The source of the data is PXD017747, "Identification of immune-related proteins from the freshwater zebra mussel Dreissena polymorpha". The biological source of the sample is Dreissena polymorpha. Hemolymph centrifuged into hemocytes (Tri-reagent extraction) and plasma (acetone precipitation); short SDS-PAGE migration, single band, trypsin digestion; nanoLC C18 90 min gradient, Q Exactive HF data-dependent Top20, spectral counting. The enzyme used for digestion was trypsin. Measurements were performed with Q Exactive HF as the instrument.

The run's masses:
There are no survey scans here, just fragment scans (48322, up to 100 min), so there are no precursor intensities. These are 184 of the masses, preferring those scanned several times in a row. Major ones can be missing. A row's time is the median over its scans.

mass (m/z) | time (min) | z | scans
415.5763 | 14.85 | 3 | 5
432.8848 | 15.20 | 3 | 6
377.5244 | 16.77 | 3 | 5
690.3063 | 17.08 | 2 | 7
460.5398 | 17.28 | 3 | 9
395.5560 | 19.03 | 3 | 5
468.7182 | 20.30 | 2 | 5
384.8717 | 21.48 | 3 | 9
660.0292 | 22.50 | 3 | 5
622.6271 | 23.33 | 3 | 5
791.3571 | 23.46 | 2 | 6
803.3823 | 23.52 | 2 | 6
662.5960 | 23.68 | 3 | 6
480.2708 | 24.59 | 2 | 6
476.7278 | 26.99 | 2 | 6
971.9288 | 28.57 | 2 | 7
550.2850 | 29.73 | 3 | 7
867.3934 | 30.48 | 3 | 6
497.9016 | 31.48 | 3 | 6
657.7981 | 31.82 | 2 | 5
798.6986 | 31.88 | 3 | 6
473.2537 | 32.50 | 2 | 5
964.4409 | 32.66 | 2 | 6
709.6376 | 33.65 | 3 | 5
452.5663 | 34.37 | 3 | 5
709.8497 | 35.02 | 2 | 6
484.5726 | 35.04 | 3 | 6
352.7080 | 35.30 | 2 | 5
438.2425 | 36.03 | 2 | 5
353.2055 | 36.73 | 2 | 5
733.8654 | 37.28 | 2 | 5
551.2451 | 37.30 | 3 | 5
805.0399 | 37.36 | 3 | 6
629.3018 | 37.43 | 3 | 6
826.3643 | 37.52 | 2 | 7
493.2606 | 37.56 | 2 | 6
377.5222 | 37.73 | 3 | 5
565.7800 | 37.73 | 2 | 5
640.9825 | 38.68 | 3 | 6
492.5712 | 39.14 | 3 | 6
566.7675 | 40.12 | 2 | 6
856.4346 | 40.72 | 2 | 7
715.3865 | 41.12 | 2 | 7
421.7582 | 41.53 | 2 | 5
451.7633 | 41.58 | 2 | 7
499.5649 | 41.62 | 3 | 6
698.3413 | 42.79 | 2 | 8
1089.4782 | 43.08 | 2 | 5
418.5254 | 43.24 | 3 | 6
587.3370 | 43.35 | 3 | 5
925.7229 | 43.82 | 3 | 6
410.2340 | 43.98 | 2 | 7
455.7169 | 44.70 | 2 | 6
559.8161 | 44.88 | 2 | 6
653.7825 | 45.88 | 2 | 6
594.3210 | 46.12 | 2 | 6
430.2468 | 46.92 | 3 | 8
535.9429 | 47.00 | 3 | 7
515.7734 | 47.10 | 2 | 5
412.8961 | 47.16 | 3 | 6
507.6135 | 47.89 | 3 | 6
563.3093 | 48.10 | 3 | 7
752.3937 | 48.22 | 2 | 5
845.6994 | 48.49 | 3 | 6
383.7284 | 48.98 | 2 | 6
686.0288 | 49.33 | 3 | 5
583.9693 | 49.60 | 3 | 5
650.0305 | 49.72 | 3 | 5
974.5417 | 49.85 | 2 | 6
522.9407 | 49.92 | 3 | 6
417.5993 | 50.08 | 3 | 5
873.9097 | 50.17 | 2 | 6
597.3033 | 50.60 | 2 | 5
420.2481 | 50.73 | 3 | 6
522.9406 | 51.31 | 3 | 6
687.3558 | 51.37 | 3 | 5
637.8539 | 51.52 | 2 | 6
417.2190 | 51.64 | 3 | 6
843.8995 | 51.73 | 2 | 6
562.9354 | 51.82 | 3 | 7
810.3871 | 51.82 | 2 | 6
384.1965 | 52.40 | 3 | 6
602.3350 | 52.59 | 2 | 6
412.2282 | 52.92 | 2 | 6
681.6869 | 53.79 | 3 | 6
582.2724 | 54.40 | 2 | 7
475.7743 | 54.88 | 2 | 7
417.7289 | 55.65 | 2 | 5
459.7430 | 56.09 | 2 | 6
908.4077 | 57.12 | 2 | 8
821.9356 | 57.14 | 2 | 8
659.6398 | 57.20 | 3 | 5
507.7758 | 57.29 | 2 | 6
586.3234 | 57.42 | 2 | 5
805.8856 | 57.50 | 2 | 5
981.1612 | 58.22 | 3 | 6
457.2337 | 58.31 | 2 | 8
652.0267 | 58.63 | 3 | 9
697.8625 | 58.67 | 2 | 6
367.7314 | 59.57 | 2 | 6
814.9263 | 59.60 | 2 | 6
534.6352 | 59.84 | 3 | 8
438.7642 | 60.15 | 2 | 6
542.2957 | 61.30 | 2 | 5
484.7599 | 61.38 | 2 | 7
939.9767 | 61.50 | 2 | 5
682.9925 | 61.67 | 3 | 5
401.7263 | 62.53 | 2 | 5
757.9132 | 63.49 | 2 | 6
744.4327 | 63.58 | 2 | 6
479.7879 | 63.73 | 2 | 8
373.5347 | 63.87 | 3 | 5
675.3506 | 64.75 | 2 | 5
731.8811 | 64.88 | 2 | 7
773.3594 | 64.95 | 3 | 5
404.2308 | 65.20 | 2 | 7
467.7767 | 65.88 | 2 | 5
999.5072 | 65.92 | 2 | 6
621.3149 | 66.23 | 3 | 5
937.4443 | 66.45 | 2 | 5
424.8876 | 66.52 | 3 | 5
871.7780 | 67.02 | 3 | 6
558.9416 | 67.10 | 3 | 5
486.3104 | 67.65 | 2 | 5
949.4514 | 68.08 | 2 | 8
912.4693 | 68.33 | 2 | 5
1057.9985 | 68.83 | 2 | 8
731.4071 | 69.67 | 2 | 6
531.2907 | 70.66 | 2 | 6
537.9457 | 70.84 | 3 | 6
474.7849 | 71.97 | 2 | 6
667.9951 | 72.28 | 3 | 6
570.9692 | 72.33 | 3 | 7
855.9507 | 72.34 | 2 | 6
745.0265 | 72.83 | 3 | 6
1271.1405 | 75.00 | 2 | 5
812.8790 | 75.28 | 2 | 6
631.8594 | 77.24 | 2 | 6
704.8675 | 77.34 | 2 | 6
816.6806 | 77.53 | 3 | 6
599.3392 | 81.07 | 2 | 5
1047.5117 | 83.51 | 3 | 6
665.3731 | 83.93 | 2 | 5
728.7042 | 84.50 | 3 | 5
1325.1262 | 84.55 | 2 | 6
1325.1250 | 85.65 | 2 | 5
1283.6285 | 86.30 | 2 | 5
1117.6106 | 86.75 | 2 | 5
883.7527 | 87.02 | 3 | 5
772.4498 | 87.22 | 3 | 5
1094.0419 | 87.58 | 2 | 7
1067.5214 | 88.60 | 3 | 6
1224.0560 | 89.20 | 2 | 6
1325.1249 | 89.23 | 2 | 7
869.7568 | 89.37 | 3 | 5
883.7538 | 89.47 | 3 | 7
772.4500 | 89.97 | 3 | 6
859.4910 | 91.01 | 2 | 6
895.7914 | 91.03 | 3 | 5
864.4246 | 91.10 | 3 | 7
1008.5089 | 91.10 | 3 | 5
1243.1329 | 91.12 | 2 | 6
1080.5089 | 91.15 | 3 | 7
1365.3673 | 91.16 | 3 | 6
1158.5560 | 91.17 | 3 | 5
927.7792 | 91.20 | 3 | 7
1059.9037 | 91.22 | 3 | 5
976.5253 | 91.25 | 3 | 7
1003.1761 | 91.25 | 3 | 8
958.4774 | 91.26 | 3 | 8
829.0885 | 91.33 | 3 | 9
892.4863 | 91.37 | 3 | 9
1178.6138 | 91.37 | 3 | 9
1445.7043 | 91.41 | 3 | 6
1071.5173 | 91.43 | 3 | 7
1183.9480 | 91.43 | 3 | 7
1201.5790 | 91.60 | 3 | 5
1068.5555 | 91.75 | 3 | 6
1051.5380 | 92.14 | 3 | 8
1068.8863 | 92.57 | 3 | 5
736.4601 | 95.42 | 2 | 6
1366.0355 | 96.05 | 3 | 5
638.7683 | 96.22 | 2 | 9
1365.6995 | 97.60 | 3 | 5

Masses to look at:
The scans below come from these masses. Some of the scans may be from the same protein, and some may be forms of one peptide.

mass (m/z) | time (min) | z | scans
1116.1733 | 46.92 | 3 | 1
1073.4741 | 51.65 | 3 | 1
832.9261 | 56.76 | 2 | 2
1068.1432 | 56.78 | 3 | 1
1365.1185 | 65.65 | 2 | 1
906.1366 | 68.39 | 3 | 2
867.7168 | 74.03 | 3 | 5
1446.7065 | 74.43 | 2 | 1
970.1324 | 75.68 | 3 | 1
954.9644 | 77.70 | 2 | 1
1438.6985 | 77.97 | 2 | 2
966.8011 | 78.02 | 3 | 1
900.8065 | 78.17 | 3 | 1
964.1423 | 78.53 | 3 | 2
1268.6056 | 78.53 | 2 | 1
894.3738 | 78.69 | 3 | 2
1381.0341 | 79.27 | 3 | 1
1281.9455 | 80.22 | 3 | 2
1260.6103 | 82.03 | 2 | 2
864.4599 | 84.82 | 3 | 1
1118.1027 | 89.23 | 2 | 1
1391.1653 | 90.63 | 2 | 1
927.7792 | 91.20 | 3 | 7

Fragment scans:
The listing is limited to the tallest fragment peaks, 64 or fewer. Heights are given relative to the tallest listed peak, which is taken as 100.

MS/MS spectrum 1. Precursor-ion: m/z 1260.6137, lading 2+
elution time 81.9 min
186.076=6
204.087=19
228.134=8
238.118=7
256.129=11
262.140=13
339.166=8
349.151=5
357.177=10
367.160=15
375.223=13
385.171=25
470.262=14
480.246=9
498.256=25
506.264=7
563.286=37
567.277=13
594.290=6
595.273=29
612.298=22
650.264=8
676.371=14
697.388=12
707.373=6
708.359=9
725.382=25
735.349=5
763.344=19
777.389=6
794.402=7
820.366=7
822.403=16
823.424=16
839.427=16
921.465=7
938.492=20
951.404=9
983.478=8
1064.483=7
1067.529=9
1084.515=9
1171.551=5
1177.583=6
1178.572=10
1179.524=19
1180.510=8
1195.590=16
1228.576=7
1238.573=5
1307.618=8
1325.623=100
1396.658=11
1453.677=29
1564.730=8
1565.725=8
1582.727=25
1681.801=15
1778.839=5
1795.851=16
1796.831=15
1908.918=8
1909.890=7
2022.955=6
Sequence: PGTELNLNVEGAPGSTC(+57.02)FIGMLDK (prob. 98%)
From: Alpha-2-macroglobulin (DPMN_107739, A0A9D4K7I7)
Fragment matches: a3 (228.134); b3-H2O (238.118); b3 (256.129); y2 (262.140); a4 (357.177); b4-H2O (367.160); y3 (375.223); b4 (385.171); a5 (470.262); b5-H2O (480.246); b5 (498.256); y4 (506.264); y5 (563.286); b6-H2O (594.290); b6-NH3 (595.273); b6 (612.298); int PGSTC(+57.02)F (650.264); y6 (676.371); a7 (697.388); b7-H2O (707.373); b7-NH3 (708.359); b7 (725.382); b8-NH3 (822.403); b8 (839.427); b9-NH3 (921.465); b9 (938.492); y8 (983.478); b10 (1067.529); y9 (1084.515); y10 (1171.551); b12-H2O (1177.583); b12-NH3 (1178.572); b12 (1195.590); y11 (1228.576); y12-H2O (1307.618); y12 (1325.623); y13 (1396.658); y14 (1453.677); y15-H2O (1564.730); y15-H2O M+1 (1565.725); y15 (1582.727); y16 (1681.801); y17 (1795.851); y18 (1908.918); y19 (2022.955)

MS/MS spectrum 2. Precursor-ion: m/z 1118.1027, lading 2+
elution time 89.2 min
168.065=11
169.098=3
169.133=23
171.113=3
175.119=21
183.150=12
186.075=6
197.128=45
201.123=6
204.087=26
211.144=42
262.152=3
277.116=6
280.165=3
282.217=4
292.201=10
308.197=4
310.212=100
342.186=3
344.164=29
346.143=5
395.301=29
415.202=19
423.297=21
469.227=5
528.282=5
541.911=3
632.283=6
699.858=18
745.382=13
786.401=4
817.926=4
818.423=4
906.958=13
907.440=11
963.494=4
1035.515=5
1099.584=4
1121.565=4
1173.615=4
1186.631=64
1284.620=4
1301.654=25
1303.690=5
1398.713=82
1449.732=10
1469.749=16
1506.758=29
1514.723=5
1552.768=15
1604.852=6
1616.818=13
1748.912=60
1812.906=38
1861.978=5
Sequence: IPVLPVM(+15.99)APN(+0.98)SQLLLYYMR (prob. 98%)
From: Alpha-2-macroglobulin (DPMN_107739, A0A9D4K7I7)
Fragment matches: int AP (169.098); int PV-CO (169.133); y1 (175.119); a2 (183.150); int PV (197.128); b2 (211.144); a3 (282.217); b3-H2O (292.201); b3 (310.212); int PVM(+15.99) (344.164); a4 (395.301); int PVM(+15.99)A (415.202); b4 (423.297); y3 (469.227); y4 (632.283); y11++ (699.858); y15++ (906.958); y16++ (963.494); y9 (1186.631); y10-NH3 (1284.620); y10 (1301.654); y11 (1398.713); y12 (1469.749); y15-CH4SO (1748.912); y15 (1812.906)

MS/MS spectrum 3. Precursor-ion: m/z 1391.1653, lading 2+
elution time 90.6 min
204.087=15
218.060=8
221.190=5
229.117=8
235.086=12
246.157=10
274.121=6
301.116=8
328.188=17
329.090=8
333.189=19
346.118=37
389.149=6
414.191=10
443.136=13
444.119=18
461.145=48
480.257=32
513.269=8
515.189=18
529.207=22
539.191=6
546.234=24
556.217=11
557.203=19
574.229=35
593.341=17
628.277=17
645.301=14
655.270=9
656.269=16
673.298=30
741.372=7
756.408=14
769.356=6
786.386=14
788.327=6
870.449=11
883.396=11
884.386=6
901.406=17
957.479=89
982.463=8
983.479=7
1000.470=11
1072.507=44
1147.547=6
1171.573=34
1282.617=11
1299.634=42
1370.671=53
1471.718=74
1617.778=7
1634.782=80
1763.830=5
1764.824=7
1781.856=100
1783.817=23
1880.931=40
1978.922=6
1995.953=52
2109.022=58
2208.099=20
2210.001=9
Sequence: C(+57.02)GQDLVLDVFYTAQVDSNYIFSAR (prob. 99%)
From: Alpha-2-macroglobulin (DPMN_107739, A0A9D4K7I7)
Fragment matches: b2 (218.060); int DL (229.117); y2 (246.157); int GQD (301.116); int DLV (328.188); b3-NH3 (329.090); y3 (333.189); b3 (346.118); b4-H2O (443.136); b4-NH3 (444.119); b4 (461.145); y4 (480.257); a5 (546.234); b5-H2O (556.217); b5-NH3 (557.203); b5 (574.229); y5 (593.341); a6 (645.301); b6-NH3 (656.269); b6 (673.298); y6 (756.408); b7-NH3 (769.356); b7 (786.386); y7 (870.449); b8-H2O (883.396); b8-NH3 (884.386); b8 (901.406); y8 (957.479); b9-H2O (982.463); b9 (1000.470); y9 (1072.507); b10 (1147.547); y10 (1171.573); y11 (1299.634); y12 (1370.671); y13 (1471.718); y14 (1634.782); y15-H2O (1763.830); y15-NH3 (1764.824); y15 (1781.856); y16 (1880.931); y17-NH3 (1978.922); y17 (1995.953); y18 (2109.022); y19 (2208.099)

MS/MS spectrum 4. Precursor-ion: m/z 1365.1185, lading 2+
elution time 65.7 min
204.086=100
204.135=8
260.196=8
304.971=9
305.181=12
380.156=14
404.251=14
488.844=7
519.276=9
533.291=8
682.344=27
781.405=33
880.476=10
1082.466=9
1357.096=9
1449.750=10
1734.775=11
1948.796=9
Sequence: KFFNEAEESKDDDMYVVYDVTGK (prob. 90%)
From: Alpha-2-macroglobulin (DPMN_107739, A0A9D4K7I7)
Fragment matches: y2 (204.135); y3 (305.181); y4 (404.251); y5 (519.276); y6 (682.344); y7 (781.405); y8 (880.476); b9 (1082.466); y15 (1734.775); b16 (1948.796)

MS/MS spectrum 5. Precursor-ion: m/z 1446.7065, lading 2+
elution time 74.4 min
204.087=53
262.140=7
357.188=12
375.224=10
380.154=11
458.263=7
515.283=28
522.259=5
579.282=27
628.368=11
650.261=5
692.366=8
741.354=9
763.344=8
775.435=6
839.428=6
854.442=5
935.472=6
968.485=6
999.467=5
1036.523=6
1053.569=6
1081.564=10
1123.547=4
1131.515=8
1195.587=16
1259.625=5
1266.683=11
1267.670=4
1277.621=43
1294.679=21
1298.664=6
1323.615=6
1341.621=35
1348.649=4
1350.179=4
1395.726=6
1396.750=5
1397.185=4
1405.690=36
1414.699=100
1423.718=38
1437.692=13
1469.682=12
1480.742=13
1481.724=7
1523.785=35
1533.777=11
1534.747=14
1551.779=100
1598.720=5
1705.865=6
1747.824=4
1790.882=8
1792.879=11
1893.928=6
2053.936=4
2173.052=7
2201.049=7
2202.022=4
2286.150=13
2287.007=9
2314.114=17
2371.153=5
Sequence: EARPGTELNLNVEGAPGSTC(+57.02)FIGM(+15.99)LDK (prob. 90%)
From: Alpha-2-macroglobulin (DPMN_107739, A0A9D4K7I7)
Fragment matches: y2 (262.140); b3 (357.188); y3 (375.224); y4-CH4SO (458.263); y5-CH4SO (515.283); y4 (522.259); y5 (579.282); y6-CH4SO (628.368); int PGSTC(+57.02)F (650.261); y6 (692.366); b7 (741.354); y7-CH4SO (775.435); y7 (839.428); b8 (854.442); y8-CH4SO (935.472); b9 (968.485); y8 (999.467); a10 (1053.569); b10 (1081.564); y10-CH4SO (1123.547); a12 (1266.683); y12-CH4SO (1277.621); b12 (1294.679); y12-H2O (1323.615); y12 (1341.621); a13 (1395.726); p-CH4SO++ (1414.699); b13 (1423.718); p-H2O++ (1437.692); y14 (1469.682); b14 (1480.742); a15 (1523.785); b15-H2O (1533.777); b15-NH3 (1534.747); b15 (1551.779); y15 (1598.720); b17 (1705.865); y17-CH4SO (1747.824); b18 (1792.879); b19 (1893.928); b21 (2201.049); b22 (2314.114); b23 (2371.153)

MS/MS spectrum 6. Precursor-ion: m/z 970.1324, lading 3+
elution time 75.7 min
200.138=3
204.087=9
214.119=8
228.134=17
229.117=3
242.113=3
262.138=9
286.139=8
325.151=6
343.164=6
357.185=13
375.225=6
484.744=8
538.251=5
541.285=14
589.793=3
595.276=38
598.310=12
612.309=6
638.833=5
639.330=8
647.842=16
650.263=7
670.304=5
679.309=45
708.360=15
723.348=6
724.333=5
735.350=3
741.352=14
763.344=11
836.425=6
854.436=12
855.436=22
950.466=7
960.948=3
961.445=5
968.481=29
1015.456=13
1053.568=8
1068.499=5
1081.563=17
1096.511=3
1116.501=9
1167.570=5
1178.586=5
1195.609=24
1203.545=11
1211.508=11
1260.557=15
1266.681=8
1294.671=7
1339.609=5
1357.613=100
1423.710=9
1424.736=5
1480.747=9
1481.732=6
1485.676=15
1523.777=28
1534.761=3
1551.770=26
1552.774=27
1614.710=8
Relative to scan 5, this peptide measures about 15.98 Da heavier. Shared peaks include scan 5's b9, b10, b12, b13, b14, b15, y2 and y3. Shifted by that mass: that scan's y6 to 708.360, y8 to 1015.456, y12 to 1357.613, y14 to 1485.676, y15 to 1614.710.
Sequence: EARPGTELNLNVEGAPGSTC(+57.02)FIGM(+31.99)LDK (prob. 90%)
From: Alpha-2-macroglobulin (DPMN_107739, A0A9D4K7I7)
Fragment matches: int LN-CO (200.138); int NV (214.119); int LN (228.134); int VE (229.117); int PGS (242.113); y2 (262.138); int VEG (286.139); int NVE-H2O (325.151); int NVE (343.164); b3 (357.185); y3 (375.225); b9++ (484.744); y4 (538.251); b10++ (541.285); b11-NH3++ (589.793); y5 (595.276); b11++ (598.310); b6 (612.309); b12-H2O++ (638.833); b12-NH3++ (639.330); b12++ (647.842); int PGSTC(+57.02)F (650.263); y12-H2O++ (670.304); y12++ (679.309); y6 (708.360); b7-H2O (723.348); b7-NH3 (724.333); b7 (741.352); b8-H2O (836.425); b8 (854.436); y7 (855.436); b9-H2O (950.466); b9 (968.481); y8 (1015.456); a10 (1053.568); b10 (1081.563); y9 (1116.501); b11-NH3 (1178.586); b11 (1195.609); y10 (1203.545); y11 (1260.557); a12 (1266.681); b12 (1294.671); y12-H2O (1339.609); y12 (1357.613); b13 (1423.710); b14 (1480.747); y14 (1485.676); a15 (1523.777); b15-NH3 (1534.761); b15 (1551.770); b15 M+1 (1552.774); y15 (1614.710)

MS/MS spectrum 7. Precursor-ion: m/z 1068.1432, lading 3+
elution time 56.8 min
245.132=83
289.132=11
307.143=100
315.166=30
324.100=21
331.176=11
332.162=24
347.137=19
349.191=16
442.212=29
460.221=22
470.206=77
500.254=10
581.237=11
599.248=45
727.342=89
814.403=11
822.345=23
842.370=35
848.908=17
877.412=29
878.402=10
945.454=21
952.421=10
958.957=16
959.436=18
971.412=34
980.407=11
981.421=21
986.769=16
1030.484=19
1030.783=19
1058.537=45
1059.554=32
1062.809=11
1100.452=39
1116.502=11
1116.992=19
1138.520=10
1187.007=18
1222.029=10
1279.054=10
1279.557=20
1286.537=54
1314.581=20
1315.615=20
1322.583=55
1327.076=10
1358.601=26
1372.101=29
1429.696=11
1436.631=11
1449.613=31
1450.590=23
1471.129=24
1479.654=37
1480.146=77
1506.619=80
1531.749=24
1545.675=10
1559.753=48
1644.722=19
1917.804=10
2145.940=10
Sequence: LMSQVSNAARPWSMHGYWEEDKEYC(+57.02)K (prob. 99%)
From: Alpha-2-macroglobulin (DPMN_107739, A0A9D4K7I7)
Fragment matches: b2 (245.132); y2-H2O (289.132); y2 (307.143); int SQV (315.166); int YC(+57.02) (324.100); b3 (332.162); int MSQ (347.137); b4-H2O (442.212); b4 (460.221); y3 (470.206); y4-H2O (581.237); y4 (599.248); y5 (727.342); y12++ (822.345); y6 (842.370); b15++ (848.908); b16++ (877.412); b17++ (958.957); y7 (971.412); y24+++ (986.769); b10 (1058.537); y8 (1100.452); b19++ (1116.502); y19++ (1222.029); y20++ (1279.054); y20++ M+1 (1279.557); y9 (1286.537); y21++ (1322.583); b23-NH3++ (1358.601); y22++ (1372.101); y10 (1449.613); y24-NH3++ (1471.129); y24++ (1479.654); y24++ M+1 (1480.146); y11 (1506.619); a14 (1531.749); b14 (1559.753)

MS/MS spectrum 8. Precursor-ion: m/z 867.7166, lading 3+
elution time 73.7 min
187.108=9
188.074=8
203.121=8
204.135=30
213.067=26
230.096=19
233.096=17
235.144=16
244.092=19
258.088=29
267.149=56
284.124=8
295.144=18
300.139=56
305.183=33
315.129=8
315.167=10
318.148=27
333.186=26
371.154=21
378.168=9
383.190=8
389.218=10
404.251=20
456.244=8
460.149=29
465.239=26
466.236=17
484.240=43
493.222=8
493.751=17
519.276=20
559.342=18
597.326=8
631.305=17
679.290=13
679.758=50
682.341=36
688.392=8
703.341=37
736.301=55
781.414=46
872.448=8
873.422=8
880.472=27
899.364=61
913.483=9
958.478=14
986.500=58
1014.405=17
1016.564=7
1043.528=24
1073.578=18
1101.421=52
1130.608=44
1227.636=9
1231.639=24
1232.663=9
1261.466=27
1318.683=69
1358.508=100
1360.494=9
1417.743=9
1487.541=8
Relative to scan 4, the neutral mass is about 128.09 Da lighter. Shared peaks include that scan's y2, y3, y4, y5, y6, y7 and y8.
Sequence: FFNEAEESKDDDMYVVYDVTGK (prob. 90%)
From: Alpha-2-macroglobulin (DPMN_107739, A0A9D4K7I7)
Fragment matches: y2-NH3 (187.108); y2 (204.135); a2 (267.149); b2 (295.144); y3 (305.183); int NEA (315.129); int VYD (378.168); y4 (404.251); y5 (519.276); y6 (682.341); y7 (781.414); y8 (880.472); y9 (1043.528)
Further peaks fit a co-eluting peptide: VSMVSTGGGASLELLEGK (2+, m/z 867.95): b3 (318.148); y5 (559.342); y6 (688.392); y10 (1016.564); y11 (1073.578); y12 (1130.608); y14 (1318.683)

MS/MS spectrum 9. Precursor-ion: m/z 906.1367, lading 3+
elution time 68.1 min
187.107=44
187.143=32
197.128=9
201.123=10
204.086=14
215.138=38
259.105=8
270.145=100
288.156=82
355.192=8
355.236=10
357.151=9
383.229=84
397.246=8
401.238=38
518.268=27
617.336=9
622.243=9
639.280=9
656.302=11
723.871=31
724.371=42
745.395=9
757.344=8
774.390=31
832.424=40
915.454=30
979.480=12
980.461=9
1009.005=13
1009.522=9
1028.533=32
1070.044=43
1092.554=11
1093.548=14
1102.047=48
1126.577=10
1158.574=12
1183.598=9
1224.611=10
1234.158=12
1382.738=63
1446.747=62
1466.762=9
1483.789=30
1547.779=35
Sequence: SVTLLGENNQITPEKLM(+15.99)SQVSNAAR (prob. 99%)
From: Alpha-2-macroglobulin (DPMN_107739, A0A9D4K7I7)
Fragment matches: b2 (187.107); int TL-CO (187.143); int TL-H2O (197.128); int VT (201.123); int TL (215.138); b3-H2O (270.145); b3 (288.156); int NNQ (357.151); b4-H2O (383.229); b4 (401.238); y5 (518.268); y6 (617.336); y13++ (723.871); y13++ M+1 (724.371); y7 (745.395); y14++ (774.390); y8 (832.424); y18++ (1009.005); y20-CH4SO++ (1070.044); y10 (1092.554); y10 M+1 (1093.548); y20++ (1102.047); y21-CH4SO++ (1126.577); y21++ (1158.574); y13-CH4SO (1382.738); y13 (1446.747); y14-CH4SO (1483.789); y14 (1547.779)

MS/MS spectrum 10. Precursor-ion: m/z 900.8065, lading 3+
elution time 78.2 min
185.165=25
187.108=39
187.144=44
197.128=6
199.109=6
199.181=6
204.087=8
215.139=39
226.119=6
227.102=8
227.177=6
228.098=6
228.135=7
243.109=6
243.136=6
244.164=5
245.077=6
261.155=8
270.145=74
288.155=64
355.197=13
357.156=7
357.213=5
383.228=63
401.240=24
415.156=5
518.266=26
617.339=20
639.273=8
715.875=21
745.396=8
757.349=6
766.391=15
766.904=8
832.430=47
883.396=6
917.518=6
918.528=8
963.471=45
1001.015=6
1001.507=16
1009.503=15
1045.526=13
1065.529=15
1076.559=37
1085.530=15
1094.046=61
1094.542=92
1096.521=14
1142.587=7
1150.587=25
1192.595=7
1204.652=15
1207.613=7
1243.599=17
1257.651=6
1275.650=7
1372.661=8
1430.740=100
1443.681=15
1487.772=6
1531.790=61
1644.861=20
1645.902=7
Compared with scan 9, this peptide measures about 15.99 Da lighter. Recurring here: scan 9's b2, b3, b4, y5, y6, y7 and y8. Moved by the same mass, divided by the ion's charge: that scan's y10 to 1076.559, y13 to 1430.740, y13++ to 715.875, y14 to 1531.790, y14++ to 766.391.
Sequence: SVTLLGENNQITPEKLMSQVSNAAR (prob. 99%)
From: Alpha-2-macroglobulin (DPMN_107739, A0A9D4K7I7)
Fragment matches: b2 (187.108); int TL-CO (187.144); int TL-H2O (197.128); int TP (199.109); int LL-CO (199.181); int TL (215.139); int PE (227.102); int LL (227.177); int QV (228.135); int NQ (243.109); b3-H2O (270.145); b3 (288.155); int PEK (355.197); b4-H2O (383.228); b4 (401.240); int GENN (415.156); y5 (518.266); y6 (617.339); y13++ (715.875); y7 (745.396); y14++ (766.391); y8 (832.430); y9 (963.471); y18++ (1001.015); y19++ (1065.529); y10 (1076.559); y20-NH3++ (1085.530); y20++ (1094.046); y20++ M+1 (1094.542); y21++ (1150.587); y11 (1204.652); y23++ (1257.651); y13 (1430.740); y14 (1531.790); y15 (1644.861)

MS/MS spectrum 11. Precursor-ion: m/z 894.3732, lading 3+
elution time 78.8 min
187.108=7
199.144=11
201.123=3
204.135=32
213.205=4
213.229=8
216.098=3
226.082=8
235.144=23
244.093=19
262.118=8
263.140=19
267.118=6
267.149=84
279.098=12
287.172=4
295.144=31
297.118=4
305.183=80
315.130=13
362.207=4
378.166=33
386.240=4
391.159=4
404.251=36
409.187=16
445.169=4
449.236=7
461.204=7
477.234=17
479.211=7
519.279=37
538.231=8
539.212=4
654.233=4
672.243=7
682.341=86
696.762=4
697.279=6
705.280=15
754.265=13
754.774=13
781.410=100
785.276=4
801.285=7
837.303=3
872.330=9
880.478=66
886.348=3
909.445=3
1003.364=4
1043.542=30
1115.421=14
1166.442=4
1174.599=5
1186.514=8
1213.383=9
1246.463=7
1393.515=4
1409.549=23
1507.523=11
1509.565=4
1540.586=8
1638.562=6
Relative to scan 8, the neutral mass is about 79.97 Da heavier. Recurring here: that scan's y2, y3, y4, y5, y6, y7, y8 and y9.
Sequence: FFNEAEES(+79.97)KDDDMYVVYDVTGK (prob. 90%)
From: Alpha-2-macroglobulin (DPMN_107739, A0A9D4K7I7)
Fragment matches: y2-NH3 (187.108); int VV (199.144); int VT (201.123); y2 (204.135); int NE-CO (216.098); int NE-H2O (226.082); int YV-CO (235.144); int NE (244.093); int FN (262.118); int YV (263.140); a2 (267.149); int YD (279.098); y3-H2O (287.172); b2 (295.144); int NEA-H2O (297.118); y3 (305.183); int NEA (315.130); int YVV (362.207); int VYD (378.166); y4-H2O (386.240); int FNE (391.159); y4 (404.251); b3 (409.187); int VVYD (477.234); int YDVT (479.211); y5 (519.279); b4 (538.231); y6 (682.341); b12-H3PO4++ (705.280); b12++ (754.265); y7 (781.410); y8 (880.478); y9 (1043.542); b12-H3PO4 (1409.549); b12 (1507.523); b13-H3PO4 (1540.586); b13 (1638.562)

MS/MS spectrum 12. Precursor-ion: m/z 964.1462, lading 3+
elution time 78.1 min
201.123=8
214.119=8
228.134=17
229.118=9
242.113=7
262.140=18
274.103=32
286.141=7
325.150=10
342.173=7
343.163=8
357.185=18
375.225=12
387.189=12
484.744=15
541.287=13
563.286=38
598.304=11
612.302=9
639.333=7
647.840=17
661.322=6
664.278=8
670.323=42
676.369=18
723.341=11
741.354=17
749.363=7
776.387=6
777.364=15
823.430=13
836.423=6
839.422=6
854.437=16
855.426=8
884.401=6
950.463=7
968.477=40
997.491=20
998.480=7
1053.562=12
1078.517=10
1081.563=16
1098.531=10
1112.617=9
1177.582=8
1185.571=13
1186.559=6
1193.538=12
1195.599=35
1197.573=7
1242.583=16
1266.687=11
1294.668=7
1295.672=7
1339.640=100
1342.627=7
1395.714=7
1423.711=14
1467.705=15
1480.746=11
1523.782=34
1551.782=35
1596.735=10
Against scan 5, this peptide measures about 1.98 Da lighter. Recurring here: scan 5's b9, b10, b12, b13, b14, b15, y2 and y3. Shifted by that mass: that scan's y8 to 997.491, y12 to 1339.640, y14 to 1467.705, y15 to 1596.735.
Sequence: EARPGTELNLNVEGAPGSTC(+71.04)FIGMLDK (prob. 90%)
From: Alpha-2-macroglobulin (DPMN_107739, A0A9D4K7I7)
Fragment matches: int VE-CO (201.123); int NV (214.119); int LN (228.134); int VE (229.118); int PGS (242.113); y2 (262.140); int VEG (286.141); int NVE-H2O (325.150); int NVE (343.163); b3 (357.185); y3 (375.225); b9++ (484.744); b10++ (541.287); y5 (563.286); b11++ (598.304); b6 (612.302); b12-NH3++ (639.333); b12++ (647.840); y12-H2O++ (661.322); int PGSTC(+71.04)F (664.278); y12++ (670.323); y6 (676.369); b7-H2O (723.341); b7 (741.354); b15++ (776.387); y7 (823.430); b8-H2O (836.423); b8 (854.437); b9-H2O (950.463); b9 (968.477); y8 (997.491); a10 (1053.562); b10 (1081.563); y9 (1098.531); b11-H2O (1177.582); y10 (1185.571); b11 (1195.599); y11 (1242.583); a12 (1266.687); b12 (1294.668); b12 M+1 (1295.672); y12 (1339.640); a13 (1395.714); b13 (1423.711); y14 (1467.705); b14 (1480.746); a15 (1523.782); b15 (1551.782); y15 (1596.735)

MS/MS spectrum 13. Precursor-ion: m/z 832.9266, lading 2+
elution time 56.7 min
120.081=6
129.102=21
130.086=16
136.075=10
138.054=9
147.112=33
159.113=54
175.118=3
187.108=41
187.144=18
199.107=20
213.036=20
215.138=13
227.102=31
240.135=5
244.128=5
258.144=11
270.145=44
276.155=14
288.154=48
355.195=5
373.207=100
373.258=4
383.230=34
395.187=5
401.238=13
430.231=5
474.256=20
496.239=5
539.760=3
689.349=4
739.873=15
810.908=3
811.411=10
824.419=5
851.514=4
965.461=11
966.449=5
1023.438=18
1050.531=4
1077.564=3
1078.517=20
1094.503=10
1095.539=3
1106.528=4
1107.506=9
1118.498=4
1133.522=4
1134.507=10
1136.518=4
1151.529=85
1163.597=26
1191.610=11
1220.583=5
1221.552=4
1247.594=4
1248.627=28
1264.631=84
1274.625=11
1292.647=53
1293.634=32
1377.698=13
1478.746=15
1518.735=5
Relative to scan 10, this peptide measures about 1035.56 Da lighter. Recurring here: scan 10's b2, b3 and b4. Moved by the same mass, divided by the ion's charge: scan 10's y23++ to 739.873 (y13++ here).
Sequence: SVTLLGENNQITPEK with a sodium ion in place of a proton (+21.982 Da); the site is not settled (prob. 90%)
From: Alpha-2-macroglobulin (DPMN_107739, A0A9D4K7I7)
Fragment matches: y1-H2O (129.102); y1-NH3 (130.086); y1 (147.112); a2 (159.113); b2 (187.108); int TL-CO (187.144); int TP (199.107); int TL (215.138); int PE (227.102); y2-H2O (258.144); b3-H2O (270.145); y2 (276.155); b3 (288.154); y3-H2O (355.195); y3 (373.207); b4-H2O (383.230); b4 (401.238); y4 (474.256); y12++ (689.349); y13++ (739.873); p-NH3++ (824.419); b10 (1078.517); y9 (1094.503); y10-H2O (1133.522); y10-NH3 (1134.507); y10 (1151.529); a11 (1163.597); b11 (1191.610); y11-NH3 (1247.594); b12-H2O (1274.625); b12 (1292.647); y12 (1377.698); y13 (1478.746); b14 (1518.735)

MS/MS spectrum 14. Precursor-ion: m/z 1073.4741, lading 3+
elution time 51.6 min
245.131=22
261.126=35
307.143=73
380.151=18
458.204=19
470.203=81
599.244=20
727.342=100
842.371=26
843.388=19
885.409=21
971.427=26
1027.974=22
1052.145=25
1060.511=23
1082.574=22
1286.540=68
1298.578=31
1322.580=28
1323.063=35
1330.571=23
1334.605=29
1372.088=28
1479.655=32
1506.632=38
Compared with scan 7, the neutral mass is about 15.99 Da heavier. Shared peaks include scan 7's y5, y6, y7, y9, y11, y21++, y22++ and y24++. Moved by the same mass, divided by the ion's charge: that scan's b2 to 261.126, b16++ to 885.409.
Sequence: LM(+15.99)SQVSNAARPWSMHGYWEEDKEYC(+57.02)K (prob. 90%)
From: Alpha-2-macroglobulin (DPMN_107739, A0A9D4K7I7)
Fragment matches: b2 (261.126); y2 (307.143); b4-H2O (458.204); y3 (470.203); y4 (599.244); y5 (727.342); y6 (842.371); b16++ (885.409); y7 (971.427); p-CH4SO+++ (1052.145); y9 (1286.540); y21++ (1322.580); y22++ (1372.088); y24++ (1479.655); y11 (1506.632)

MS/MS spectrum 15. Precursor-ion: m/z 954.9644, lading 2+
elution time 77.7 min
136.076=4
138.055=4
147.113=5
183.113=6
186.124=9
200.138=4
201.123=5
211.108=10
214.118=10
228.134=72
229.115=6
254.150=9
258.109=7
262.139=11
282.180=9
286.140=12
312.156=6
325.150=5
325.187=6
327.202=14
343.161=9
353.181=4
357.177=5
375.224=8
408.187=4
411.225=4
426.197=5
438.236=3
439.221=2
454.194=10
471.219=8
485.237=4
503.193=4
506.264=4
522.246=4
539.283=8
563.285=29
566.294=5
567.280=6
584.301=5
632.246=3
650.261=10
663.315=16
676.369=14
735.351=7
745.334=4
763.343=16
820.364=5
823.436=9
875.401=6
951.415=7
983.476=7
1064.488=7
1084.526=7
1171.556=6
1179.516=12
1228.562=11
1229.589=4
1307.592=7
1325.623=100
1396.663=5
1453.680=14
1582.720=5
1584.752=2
Relative to scan 1, the neutral mass is about 611.30 Da lighter. Shared peaks include that scan's y6, y8, y10, y11, y12, y13, y14 and y15. Moved by the same mass: that scan's b8 to 228.134 (b2 here), b9 to 327.202 (b3 here), b12 to 584.301 (b6 here).
Sequence: LNVEGAPGSTC(+57.02)FIGMLDK (prob. 99%)
From: Alpha-2-macroglobulin (DPMN_107739, A0A9D4K7I7)
Fragment matches: y1 (147.113); int NV-CO (186.124); a2 (200.138); b2-NH3 (211.108); int NV (214.118); b2 (228.134); int EGA (258.109); y2 (262.139); int VEG (286.140); int NVE-H2O (325.150); b3 (327.202); int NVE (343.161); int VEGA (357.177); y3 (375.224); b4-H2O (438.236); b4-NH3 (439.221); int PGSTC(+57.02) (503.193); y4 (506.264); y5 (563.285); b6-H2O (566.294); b6-NH3 (567.280); b6 (584.301); int PGSTC(+57.02)F (650.261); y12++ (663.315); y6 (676.369); y7 (823.436); y8 (983.476); y10 (1171.556); y11 (1228.562); y12 (1325.623); y13 (1396.663); y14 (1453.680); y15 (1582.720)

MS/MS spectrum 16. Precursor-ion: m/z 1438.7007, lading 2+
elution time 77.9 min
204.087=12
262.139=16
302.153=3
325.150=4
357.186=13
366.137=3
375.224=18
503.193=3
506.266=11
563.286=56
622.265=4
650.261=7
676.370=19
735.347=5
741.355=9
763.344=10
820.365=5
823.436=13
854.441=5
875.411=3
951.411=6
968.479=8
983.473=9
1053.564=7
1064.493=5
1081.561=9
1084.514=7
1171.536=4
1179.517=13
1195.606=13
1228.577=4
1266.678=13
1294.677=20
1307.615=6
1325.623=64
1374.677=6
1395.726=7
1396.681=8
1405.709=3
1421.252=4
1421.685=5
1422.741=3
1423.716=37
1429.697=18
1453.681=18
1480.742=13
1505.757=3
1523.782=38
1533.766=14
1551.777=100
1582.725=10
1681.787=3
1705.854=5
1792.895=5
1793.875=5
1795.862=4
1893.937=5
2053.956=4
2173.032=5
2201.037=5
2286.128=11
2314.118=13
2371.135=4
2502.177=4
Relative to scan 12, this peptide measures about 14.03 Da lighter. The peaks in common include scan 12's b13, b14, b15, y2, y3, y5, y6 and y7. Shifted by that mass: that scan's y8 to 983.473, y9 to 1084.514, y10 to 1171.536, y11 to 1228.577, y12 to 1325.623.
Sequence: EARPGTELNLNVEGAPGSTC(+57.02)FIGMLDK (prob. 99%)
From: Alpha-2-macroglobulin (DPMN_107739, A0A9D4K7I7)
Fragment matches: y2 (262.139); int IGM (302.153); b3 (357.186); y3 (375.224); int PGSTC(+57.02) (503.193); y4 (506.266); y5 (563.286); int PGSTC(+57.02)F (650.261); y6 (676.370); b7 (741.355); y7 (823.436); b8 (854.441); b9 (968.479); y8 (983.473); a10 (1053.564); b10 (1081.561); y9 (1084.514); y10 (1171.536); b11 (1195.606); y11 (1228.577); a12 (1266.678); b12 (1294.677); y12-H2O (1307.615); y12 (1325.623); a13 (1395.726); b13-H2O (1405.709); b13 (1423.716); p-H2O++ (1429.697); y14 (1453.681); b14 (1480.742); a15 (1523.782); b15-H2O (1533.766); b15 (1551.777); y15 (1582.725); y16 (1681.787); b17 (1705.854); b18 (1792.895); b19 (1893.937); b20 (2053.956); a21 (2173.032); b21 (2201.037); a22 (2286.128); b22 (2314.118); b23 (2371.135); b24 (2502.177)

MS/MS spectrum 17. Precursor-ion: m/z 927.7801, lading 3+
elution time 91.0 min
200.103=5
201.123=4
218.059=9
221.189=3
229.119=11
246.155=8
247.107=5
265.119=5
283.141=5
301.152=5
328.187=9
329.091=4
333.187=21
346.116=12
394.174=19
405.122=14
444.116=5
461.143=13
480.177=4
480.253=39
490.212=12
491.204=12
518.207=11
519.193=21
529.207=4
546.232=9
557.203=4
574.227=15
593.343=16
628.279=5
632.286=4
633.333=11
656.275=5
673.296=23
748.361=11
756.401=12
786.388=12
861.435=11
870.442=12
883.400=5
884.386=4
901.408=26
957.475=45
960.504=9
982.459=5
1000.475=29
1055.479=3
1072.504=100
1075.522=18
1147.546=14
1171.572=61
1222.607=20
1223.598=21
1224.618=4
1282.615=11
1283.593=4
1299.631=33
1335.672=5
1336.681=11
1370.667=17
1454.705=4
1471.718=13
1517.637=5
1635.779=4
Same neutral mass as scan 3, at another charge and at about the same time. Recurring here: scan 3's y6, y7, y8, y9, y10, y11, y12 and y13.
Sequence: C(+57.02)GQDLVLDVFYTAQVDSNYIFSAR (prob. 99%)
From: Alpha-2-macroglobulin (DPMN_107739, A0A9D4K7I7)
Fragment matches: int AQ (200.103); int DL-CO (201.123); b2 (218.059); int DL (229.119); y2 (246.155); int YT-H2O (247.107); int YT (265.119); int TAQ-H2O (283.141); int TAQ (301.152); int DLV (328.187); b3-NH3 (329.091); y3 (333.187); b3 (346.116); b4-NH3 (444.116); b4 (461.143); y4 (480.253); a5 (546.232); b5-NH3 (557.203); b5 (574.227); y5 (593.343); b6-NH3 (656.275); b6 (673.296); y6 (756.401); b7 (786.388); y7 (870.442); b8-H2O (883.400); b8-NH3 (884.386); b8 (901.408); y8 (957.475); b9-H2O (982.459); b9 (1000.475); y9-NH3 (1055.479); y9 (1072.504); b10 (1147.546); y10 (1171.572); y11 (1299.631); y12 (1370.667); y13 (1471.718)

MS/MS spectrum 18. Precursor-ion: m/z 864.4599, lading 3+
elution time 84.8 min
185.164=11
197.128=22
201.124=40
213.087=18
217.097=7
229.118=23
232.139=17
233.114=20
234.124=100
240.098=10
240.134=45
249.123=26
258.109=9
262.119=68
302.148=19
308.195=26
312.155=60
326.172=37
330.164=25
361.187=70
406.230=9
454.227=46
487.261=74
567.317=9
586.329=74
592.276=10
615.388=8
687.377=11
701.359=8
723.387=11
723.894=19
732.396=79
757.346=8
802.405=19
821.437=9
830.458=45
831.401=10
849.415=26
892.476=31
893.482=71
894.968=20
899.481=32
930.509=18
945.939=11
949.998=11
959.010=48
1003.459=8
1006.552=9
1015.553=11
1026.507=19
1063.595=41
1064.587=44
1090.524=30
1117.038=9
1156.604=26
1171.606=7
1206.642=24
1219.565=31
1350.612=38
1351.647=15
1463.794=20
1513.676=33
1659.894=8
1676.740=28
Sequence: EKPDELHPPLPPLPVEQIVETVD (prob. 90%)
From: Alpha-2-macroglobulin (DPMN_107739, A0A9D4K7I7)
Fragment matches: y2 (233.114); b2-H2O (240.134); int PPL (308.195); int VET-H2O (312.155); int PVE (326.172); int VET (330.164); int PVEQ (454.227); int PVEQI (567.317); int PDELH (592.276); int PPLPPL (615.388); b13-H2O++ (723.387); b13-NH3++ (723.894); b13++ (732.396); b15++ (830.458); b7-H2O (831.401); b7 (849.415); b16++ (894.968); b17-H2O++ (949.998); b17++ (959.010); b18-H2O++ (1006.552); b18++ (1015.553); b9-NH3 (1026.507); b10 (1156.604); b21-NH3++ (1171.606); b13 (1463.794); b15 (1659.894)

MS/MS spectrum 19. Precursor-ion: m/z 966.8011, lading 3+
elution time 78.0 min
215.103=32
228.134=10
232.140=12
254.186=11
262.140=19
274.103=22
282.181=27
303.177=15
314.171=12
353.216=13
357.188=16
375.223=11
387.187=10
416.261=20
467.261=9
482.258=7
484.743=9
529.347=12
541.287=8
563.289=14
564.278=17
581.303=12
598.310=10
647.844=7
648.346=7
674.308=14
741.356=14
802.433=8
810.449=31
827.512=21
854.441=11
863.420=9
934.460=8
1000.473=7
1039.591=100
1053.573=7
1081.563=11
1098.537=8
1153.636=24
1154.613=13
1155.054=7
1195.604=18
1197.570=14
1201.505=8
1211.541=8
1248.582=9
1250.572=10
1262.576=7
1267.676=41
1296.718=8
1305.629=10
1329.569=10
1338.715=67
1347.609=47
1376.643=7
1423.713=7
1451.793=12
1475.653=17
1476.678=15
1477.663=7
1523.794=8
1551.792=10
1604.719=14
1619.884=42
Sequence: no reliable match

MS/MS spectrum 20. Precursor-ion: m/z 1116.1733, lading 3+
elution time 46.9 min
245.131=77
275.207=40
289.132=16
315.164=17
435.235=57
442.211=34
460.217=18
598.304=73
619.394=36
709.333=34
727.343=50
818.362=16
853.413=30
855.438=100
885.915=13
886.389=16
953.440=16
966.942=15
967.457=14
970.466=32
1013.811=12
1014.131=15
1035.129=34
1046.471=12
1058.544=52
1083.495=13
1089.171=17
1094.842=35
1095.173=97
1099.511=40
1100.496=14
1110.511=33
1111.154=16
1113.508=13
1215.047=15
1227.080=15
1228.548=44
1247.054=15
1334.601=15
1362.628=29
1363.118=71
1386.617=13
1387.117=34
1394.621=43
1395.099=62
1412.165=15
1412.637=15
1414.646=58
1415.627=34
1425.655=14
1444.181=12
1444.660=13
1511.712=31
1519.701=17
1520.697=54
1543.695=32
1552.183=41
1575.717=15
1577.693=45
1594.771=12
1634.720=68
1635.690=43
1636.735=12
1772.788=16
Relative to scan 14, the neutral mass is about 128.10 Da heavier. Moved by the same mass: scan 14's y2 to 435.235 (y3 here), y3 to 598.304 (y4 here), y4 to 727.343 (y5 here), y5 to 855.438 (y6 here), y6 to 970.466 (y7 here).
Sequence: LMSQVSNAARPWSM(+15.99)HGYWEEDKEYC(+57.02)KK (prob. 99%)
From: Alpha-2-macroglobulin (DPMN_107739, A0A9D4K7I7)
Fragment matches: b2 (245.131); y2 (275.207); int C(+57.02)K (289.132); int SQV (315.164); y3 (435.235); b4-H2O (442.211); b4 (460.217); y4 (598.304); y5-H2O (709.333); y5 (727.343); y6 (855.438); y13++ (886.389); y7-NH3 (953.440); b17++ (966.942); y7 (970.466); b10 (1058.544); p-CH4SO+++ (1094.842); p-CH4SO+++ M+1 (1095.173); y8 (1099.511); p-NH3+++ (1110.511); y9 (1228.548); y22++ (1394.621); y10 (1414.646); b14 (1575.717); y11 (1577.693); y12 (1634.720)

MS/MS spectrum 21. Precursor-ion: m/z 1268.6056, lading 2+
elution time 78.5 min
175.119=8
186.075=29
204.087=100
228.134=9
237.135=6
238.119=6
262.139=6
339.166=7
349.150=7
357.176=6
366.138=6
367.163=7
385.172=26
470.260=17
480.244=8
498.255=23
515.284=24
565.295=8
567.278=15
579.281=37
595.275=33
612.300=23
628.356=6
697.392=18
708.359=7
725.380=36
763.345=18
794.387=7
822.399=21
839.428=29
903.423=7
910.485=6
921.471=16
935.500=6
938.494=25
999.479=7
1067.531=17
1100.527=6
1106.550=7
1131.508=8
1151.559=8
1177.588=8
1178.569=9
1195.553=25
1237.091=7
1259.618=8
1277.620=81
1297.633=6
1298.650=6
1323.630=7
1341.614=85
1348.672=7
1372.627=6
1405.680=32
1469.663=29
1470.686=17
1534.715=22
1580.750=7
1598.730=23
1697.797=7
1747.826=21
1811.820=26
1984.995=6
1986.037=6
Relative to scan 1, this peptide measures about 15.98 Da heavier. The peaks in common include scan 1's b4, b5, b6, b7, b8, b9, b10 and y2. Shifted by that mass: that scan's y5 to 579.281, y8 to 999.479, y12 to 1341.614, y14 to 1469.663, y15 to 1598.730.
Sequence: PGTELNLNVEGAPGSTC(+57.02)FIGM(+15.99)LDK (prob. 99%)
From: Alpha-2-macroglobulin (DPMN_107739, A0A9D4K7I7)
Fragment matches: a3 (228.134); b3-H2O (238.119); y2 (262.139); a4 (357.176); b4-H2O (367.163); b4 (385.172); a5 (470.260); b5-H2O (480.244); b5 (498.255); y5-CH4SO (515.284); y5 (579.281); b6-NH3 (595.275); b6 (612.300); a7 (697.392); b7-NH3 (708.359); b7 (725.380); b8-NH3 (822.399); b8 (839.428); b9-NH3 (921.471); b9 (938.494); y8 (999.479); b10 (1067.531); y9 (1100.527); b11-H2O (1106.550); b12-H2O (1177.588); b12-NH3 (1178.569); p-H2O++ (1259.618); y12-CH4SO (1277.620); y12-H2O (1323.630); y12 (1341.614); y14-CH4SO (1405.680); y14 (1469.663); y15-CH4SO (1534.715); y15 (1598.730); b17 (1697.797); y17-CH4SO (1747.826); y17 (1811.820)

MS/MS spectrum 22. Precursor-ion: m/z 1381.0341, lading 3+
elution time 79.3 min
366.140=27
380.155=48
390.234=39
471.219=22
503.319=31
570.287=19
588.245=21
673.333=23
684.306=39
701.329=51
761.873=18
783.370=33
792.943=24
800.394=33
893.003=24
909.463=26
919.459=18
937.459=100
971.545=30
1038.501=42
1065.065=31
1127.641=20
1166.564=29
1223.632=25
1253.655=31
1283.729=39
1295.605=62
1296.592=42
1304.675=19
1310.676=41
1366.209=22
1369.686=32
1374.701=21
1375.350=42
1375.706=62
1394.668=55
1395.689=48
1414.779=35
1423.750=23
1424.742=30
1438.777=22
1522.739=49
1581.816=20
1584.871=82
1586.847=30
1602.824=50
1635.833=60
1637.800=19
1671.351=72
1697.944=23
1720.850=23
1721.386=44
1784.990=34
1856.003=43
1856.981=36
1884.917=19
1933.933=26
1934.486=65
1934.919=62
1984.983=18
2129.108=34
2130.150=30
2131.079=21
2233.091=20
Sequence: VMAGDNLVHTQEVQITFEGSEASLGLMGVRPEEILDKK (prob. 99%)
From: Alpha-2-macroglobulin (DPMN_107739, A0A9D4K7I7)
Fragment matches: y3 (390.234); y4 (503.319); b6 (588.245); a7 (673.333); b7-NH3 (684.306); b7 (701.329); b14++ (761.873); b8-NH3 (783.370); y14++ (792.943); b8 (800.394); y16++ (893.003); a9 (909.463); b9-H2O (919.459); b9 (937.459); y8 (971.545); b10 (1038.501); y20++ (1065.065); y9 (1127.641); b11 (1166.564); y23++ (1253.655); y11 (1283.729); b12 (1295.605); p-NH3+++ (1375.350); b13 (1394.668); y12 (1414.779); y26++ (1423.750); b14 (1522.739); y14 (1584.871); y29++ (1602.824); b15 (1635.833); y30++ (1671.351); y15 (1697.944); y16 (1784.990); y17 (1856.003); b36++ (1933.933); y20 (2129.108)

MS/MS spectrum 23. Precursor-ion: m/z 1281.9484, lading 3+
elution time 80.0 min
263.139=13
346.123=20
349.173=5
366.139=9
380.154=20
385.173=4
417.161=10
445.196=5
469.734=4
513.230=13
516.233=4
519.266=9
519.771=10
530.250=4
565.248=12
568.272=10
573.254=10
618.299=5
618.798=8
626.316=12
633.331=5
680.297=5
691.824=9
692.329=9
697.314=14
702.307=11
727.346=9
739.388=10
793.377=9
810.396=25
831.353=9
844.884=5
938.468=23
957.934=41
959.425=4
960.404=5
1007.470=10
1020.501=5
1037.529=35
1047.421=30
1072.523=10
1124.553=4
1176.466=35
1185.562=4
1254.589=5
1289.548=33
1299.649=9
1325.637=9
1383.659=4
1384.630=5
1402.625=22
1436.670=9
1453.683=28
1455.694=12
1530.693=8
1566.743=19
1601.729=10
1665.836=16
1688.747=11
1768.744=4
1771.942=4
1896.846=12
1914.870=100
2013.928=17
Sequence: YVPIGNGEEIQVSEEAIVPESAQLLESEEHTDSDK selected as M+2 (prob. 98%)
From: Alpha-2-macroglobulin (DPMN_107739, A0A9D4K7I7)
Fragment matches: b2 (263.139); int SEE (346.123); y3 (349.173); int PESA (385.173); int SEEA (417.161); int VSEE (445.196); int PESAQ (513.230); y5 (565.248); int PIGNGE (568.272); int PESAQL (626.316); y6 (702.307); y7 (831.353); y15++ (844.884); y17++ (957.934); y8 (960.404); y18++ (1007.470); y9 (1047.421); b10 (1072.523); y10 (1176.466); y11 (1289.548); b12 (1299.649); y12-H2O (1384.630); y12 (1402.625); y13 (1530.693); y14 (1601.729); y15 (1688.747); y17-H2O (1896.846); y17 (1914.870); y18 (2013.928)

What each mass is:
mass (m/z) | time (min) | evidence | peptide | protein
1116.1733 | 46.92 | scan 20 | LMSQVSNAARPWSM(+15.99)HGYWEEDKEYC(+57.02)KK | Alpha-2-macroglobulin (A0A9D4K7I7)
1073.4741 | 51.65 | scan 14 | LM(+15.99)SQVSNAARPWSMHGYWEEDKEYC(+57.02)K | Alpha-2-macroglobulin (A0A9D4K7I7)
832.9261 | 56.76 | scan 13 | SVTLLGENNQITPEK and a sodium ion in place of a proton (+21.982 Da), position not fixed by the fragments | Alpha-2-macroglobulin (A0A9D4K7I7)
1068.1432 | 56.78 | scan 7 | LMSQVSNAARPWSMHGYWEEDKEYC(+57.02)K | Alpha-2-macroglobulin (A0A9D4K7I7)
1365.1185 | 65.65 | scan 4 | KFFNEAEESKDDDMYVVYDVTGK | Alpha-2-macroglobulin (A0A9D4K7I7)
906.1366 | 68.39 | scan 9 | SVTLLGENNQITPEKLM(+15.99)SQVSNAAR | Alpha-2-macroglobulin (A0A9D4K7I7)
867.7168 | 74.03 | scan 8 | FFNEAEESKDDDMYVVYDVTGK | Alpha-2-macroglobulin (A0A9D4K7I7)
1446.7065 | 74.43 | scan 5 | EARPGTELNLNVEGAPGSTC(+57.02)FIGM(+15.99)LDK | Alpha-2-macroglobulin (A0A9D4K7I7)
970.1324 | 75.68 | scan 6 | EARPGTELNLNVEGAPGSTC(+57.02)FIGM(+31.99)LDK | Alpha-2-macroglobulin (A0A9D4K7I7)
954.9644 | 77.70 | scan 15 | LNVEGAPGSTC(+57.02)FIGMLDK | Alpha-2-macroglobulin (A0A9D4K7I7)
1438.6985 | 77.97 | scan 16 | EARPGTELNLNVEGAPGSTC(+57.02)FIGMLDK | Alpha-2-macroglobulin (A0A9D4K7I7)
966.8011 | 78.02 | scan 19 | unknown | -
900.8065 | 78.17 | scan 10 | SVTLLGENNQITPEKLMSQVSNAAR | Alpha-2-macroglobulin (A0A9D4K7I7)
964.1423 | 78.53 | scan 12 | EARPGTELNLNVEGAPGSTC(+71.04)FIGMLDK | Alpha-2-macroglobulin (A0A9D4K7I7)
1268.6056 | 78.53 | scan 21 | PGTELNLNVEGAPGSTC(+57.02)FIGM(+15.99)LDK | Alpha-2-macroglobulin (A0A9D4K7I7)
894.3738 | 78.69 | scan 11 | FFNEAEES(+79.97)KDDDMYVVYDVTGK | Alpha-2-macroglobulin (A0A9D4K7I7)
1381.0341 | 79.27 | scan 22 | VMAGDNLVHTQEVQITFEGSEASLGLMGVRPEEILDKK | Alpha-2-macroglobulin (A0A9D4K7I7)
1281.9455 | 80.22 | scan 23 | YVPIGNGEEIQVSEEAIVPESAQLLESEEHTDSDK selected as M+2 | Alpha-2-macroglobulin (A0A9D4K7I7)
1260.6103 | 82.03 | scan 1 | PGTELNLNVEGAPGSTC(+57.02)FIGMLDK | Alpha-2-macroglobulin (A0A9D4K7I7)
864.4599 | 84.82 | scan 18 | EKPDELHPPLPPLPVEQIVETVD | Alpha-2-macroglobulin (A0A9D4K7I7)
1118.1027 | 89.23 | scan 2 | IPVLPVM(+15.99)APN(+0.98)SQLLLYYMR | Alpha-2-macroglobulin (A0A9D4K7I7)
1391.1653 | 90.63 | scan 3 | C(+57.02)GQDLVLDVFYTAQVDSNYIFSAR | Alpha-2-macroglobulin (A0A9D4K7I7)
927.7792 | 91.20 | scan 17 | C(+57.02)GQDLVLDVFYTAQVDSNYIFSAR | Alpha-2-macroglobulin (A0A9D4K7I7)

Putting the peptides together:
- Scans 1, 2, 3, 4, 5, 6, 7, 8, 9, 10, 11, 12, 13, 14, 15, 16, 17, 18, 20, 21, 22 and 23: 14 peptides of Alpha-2-macroglobulin (DPMN_107739, A0A9D4K7I7). These scans cover residues 505-566, 569-591, 614-648, 662-680 and 710-800 of its 1786 residues.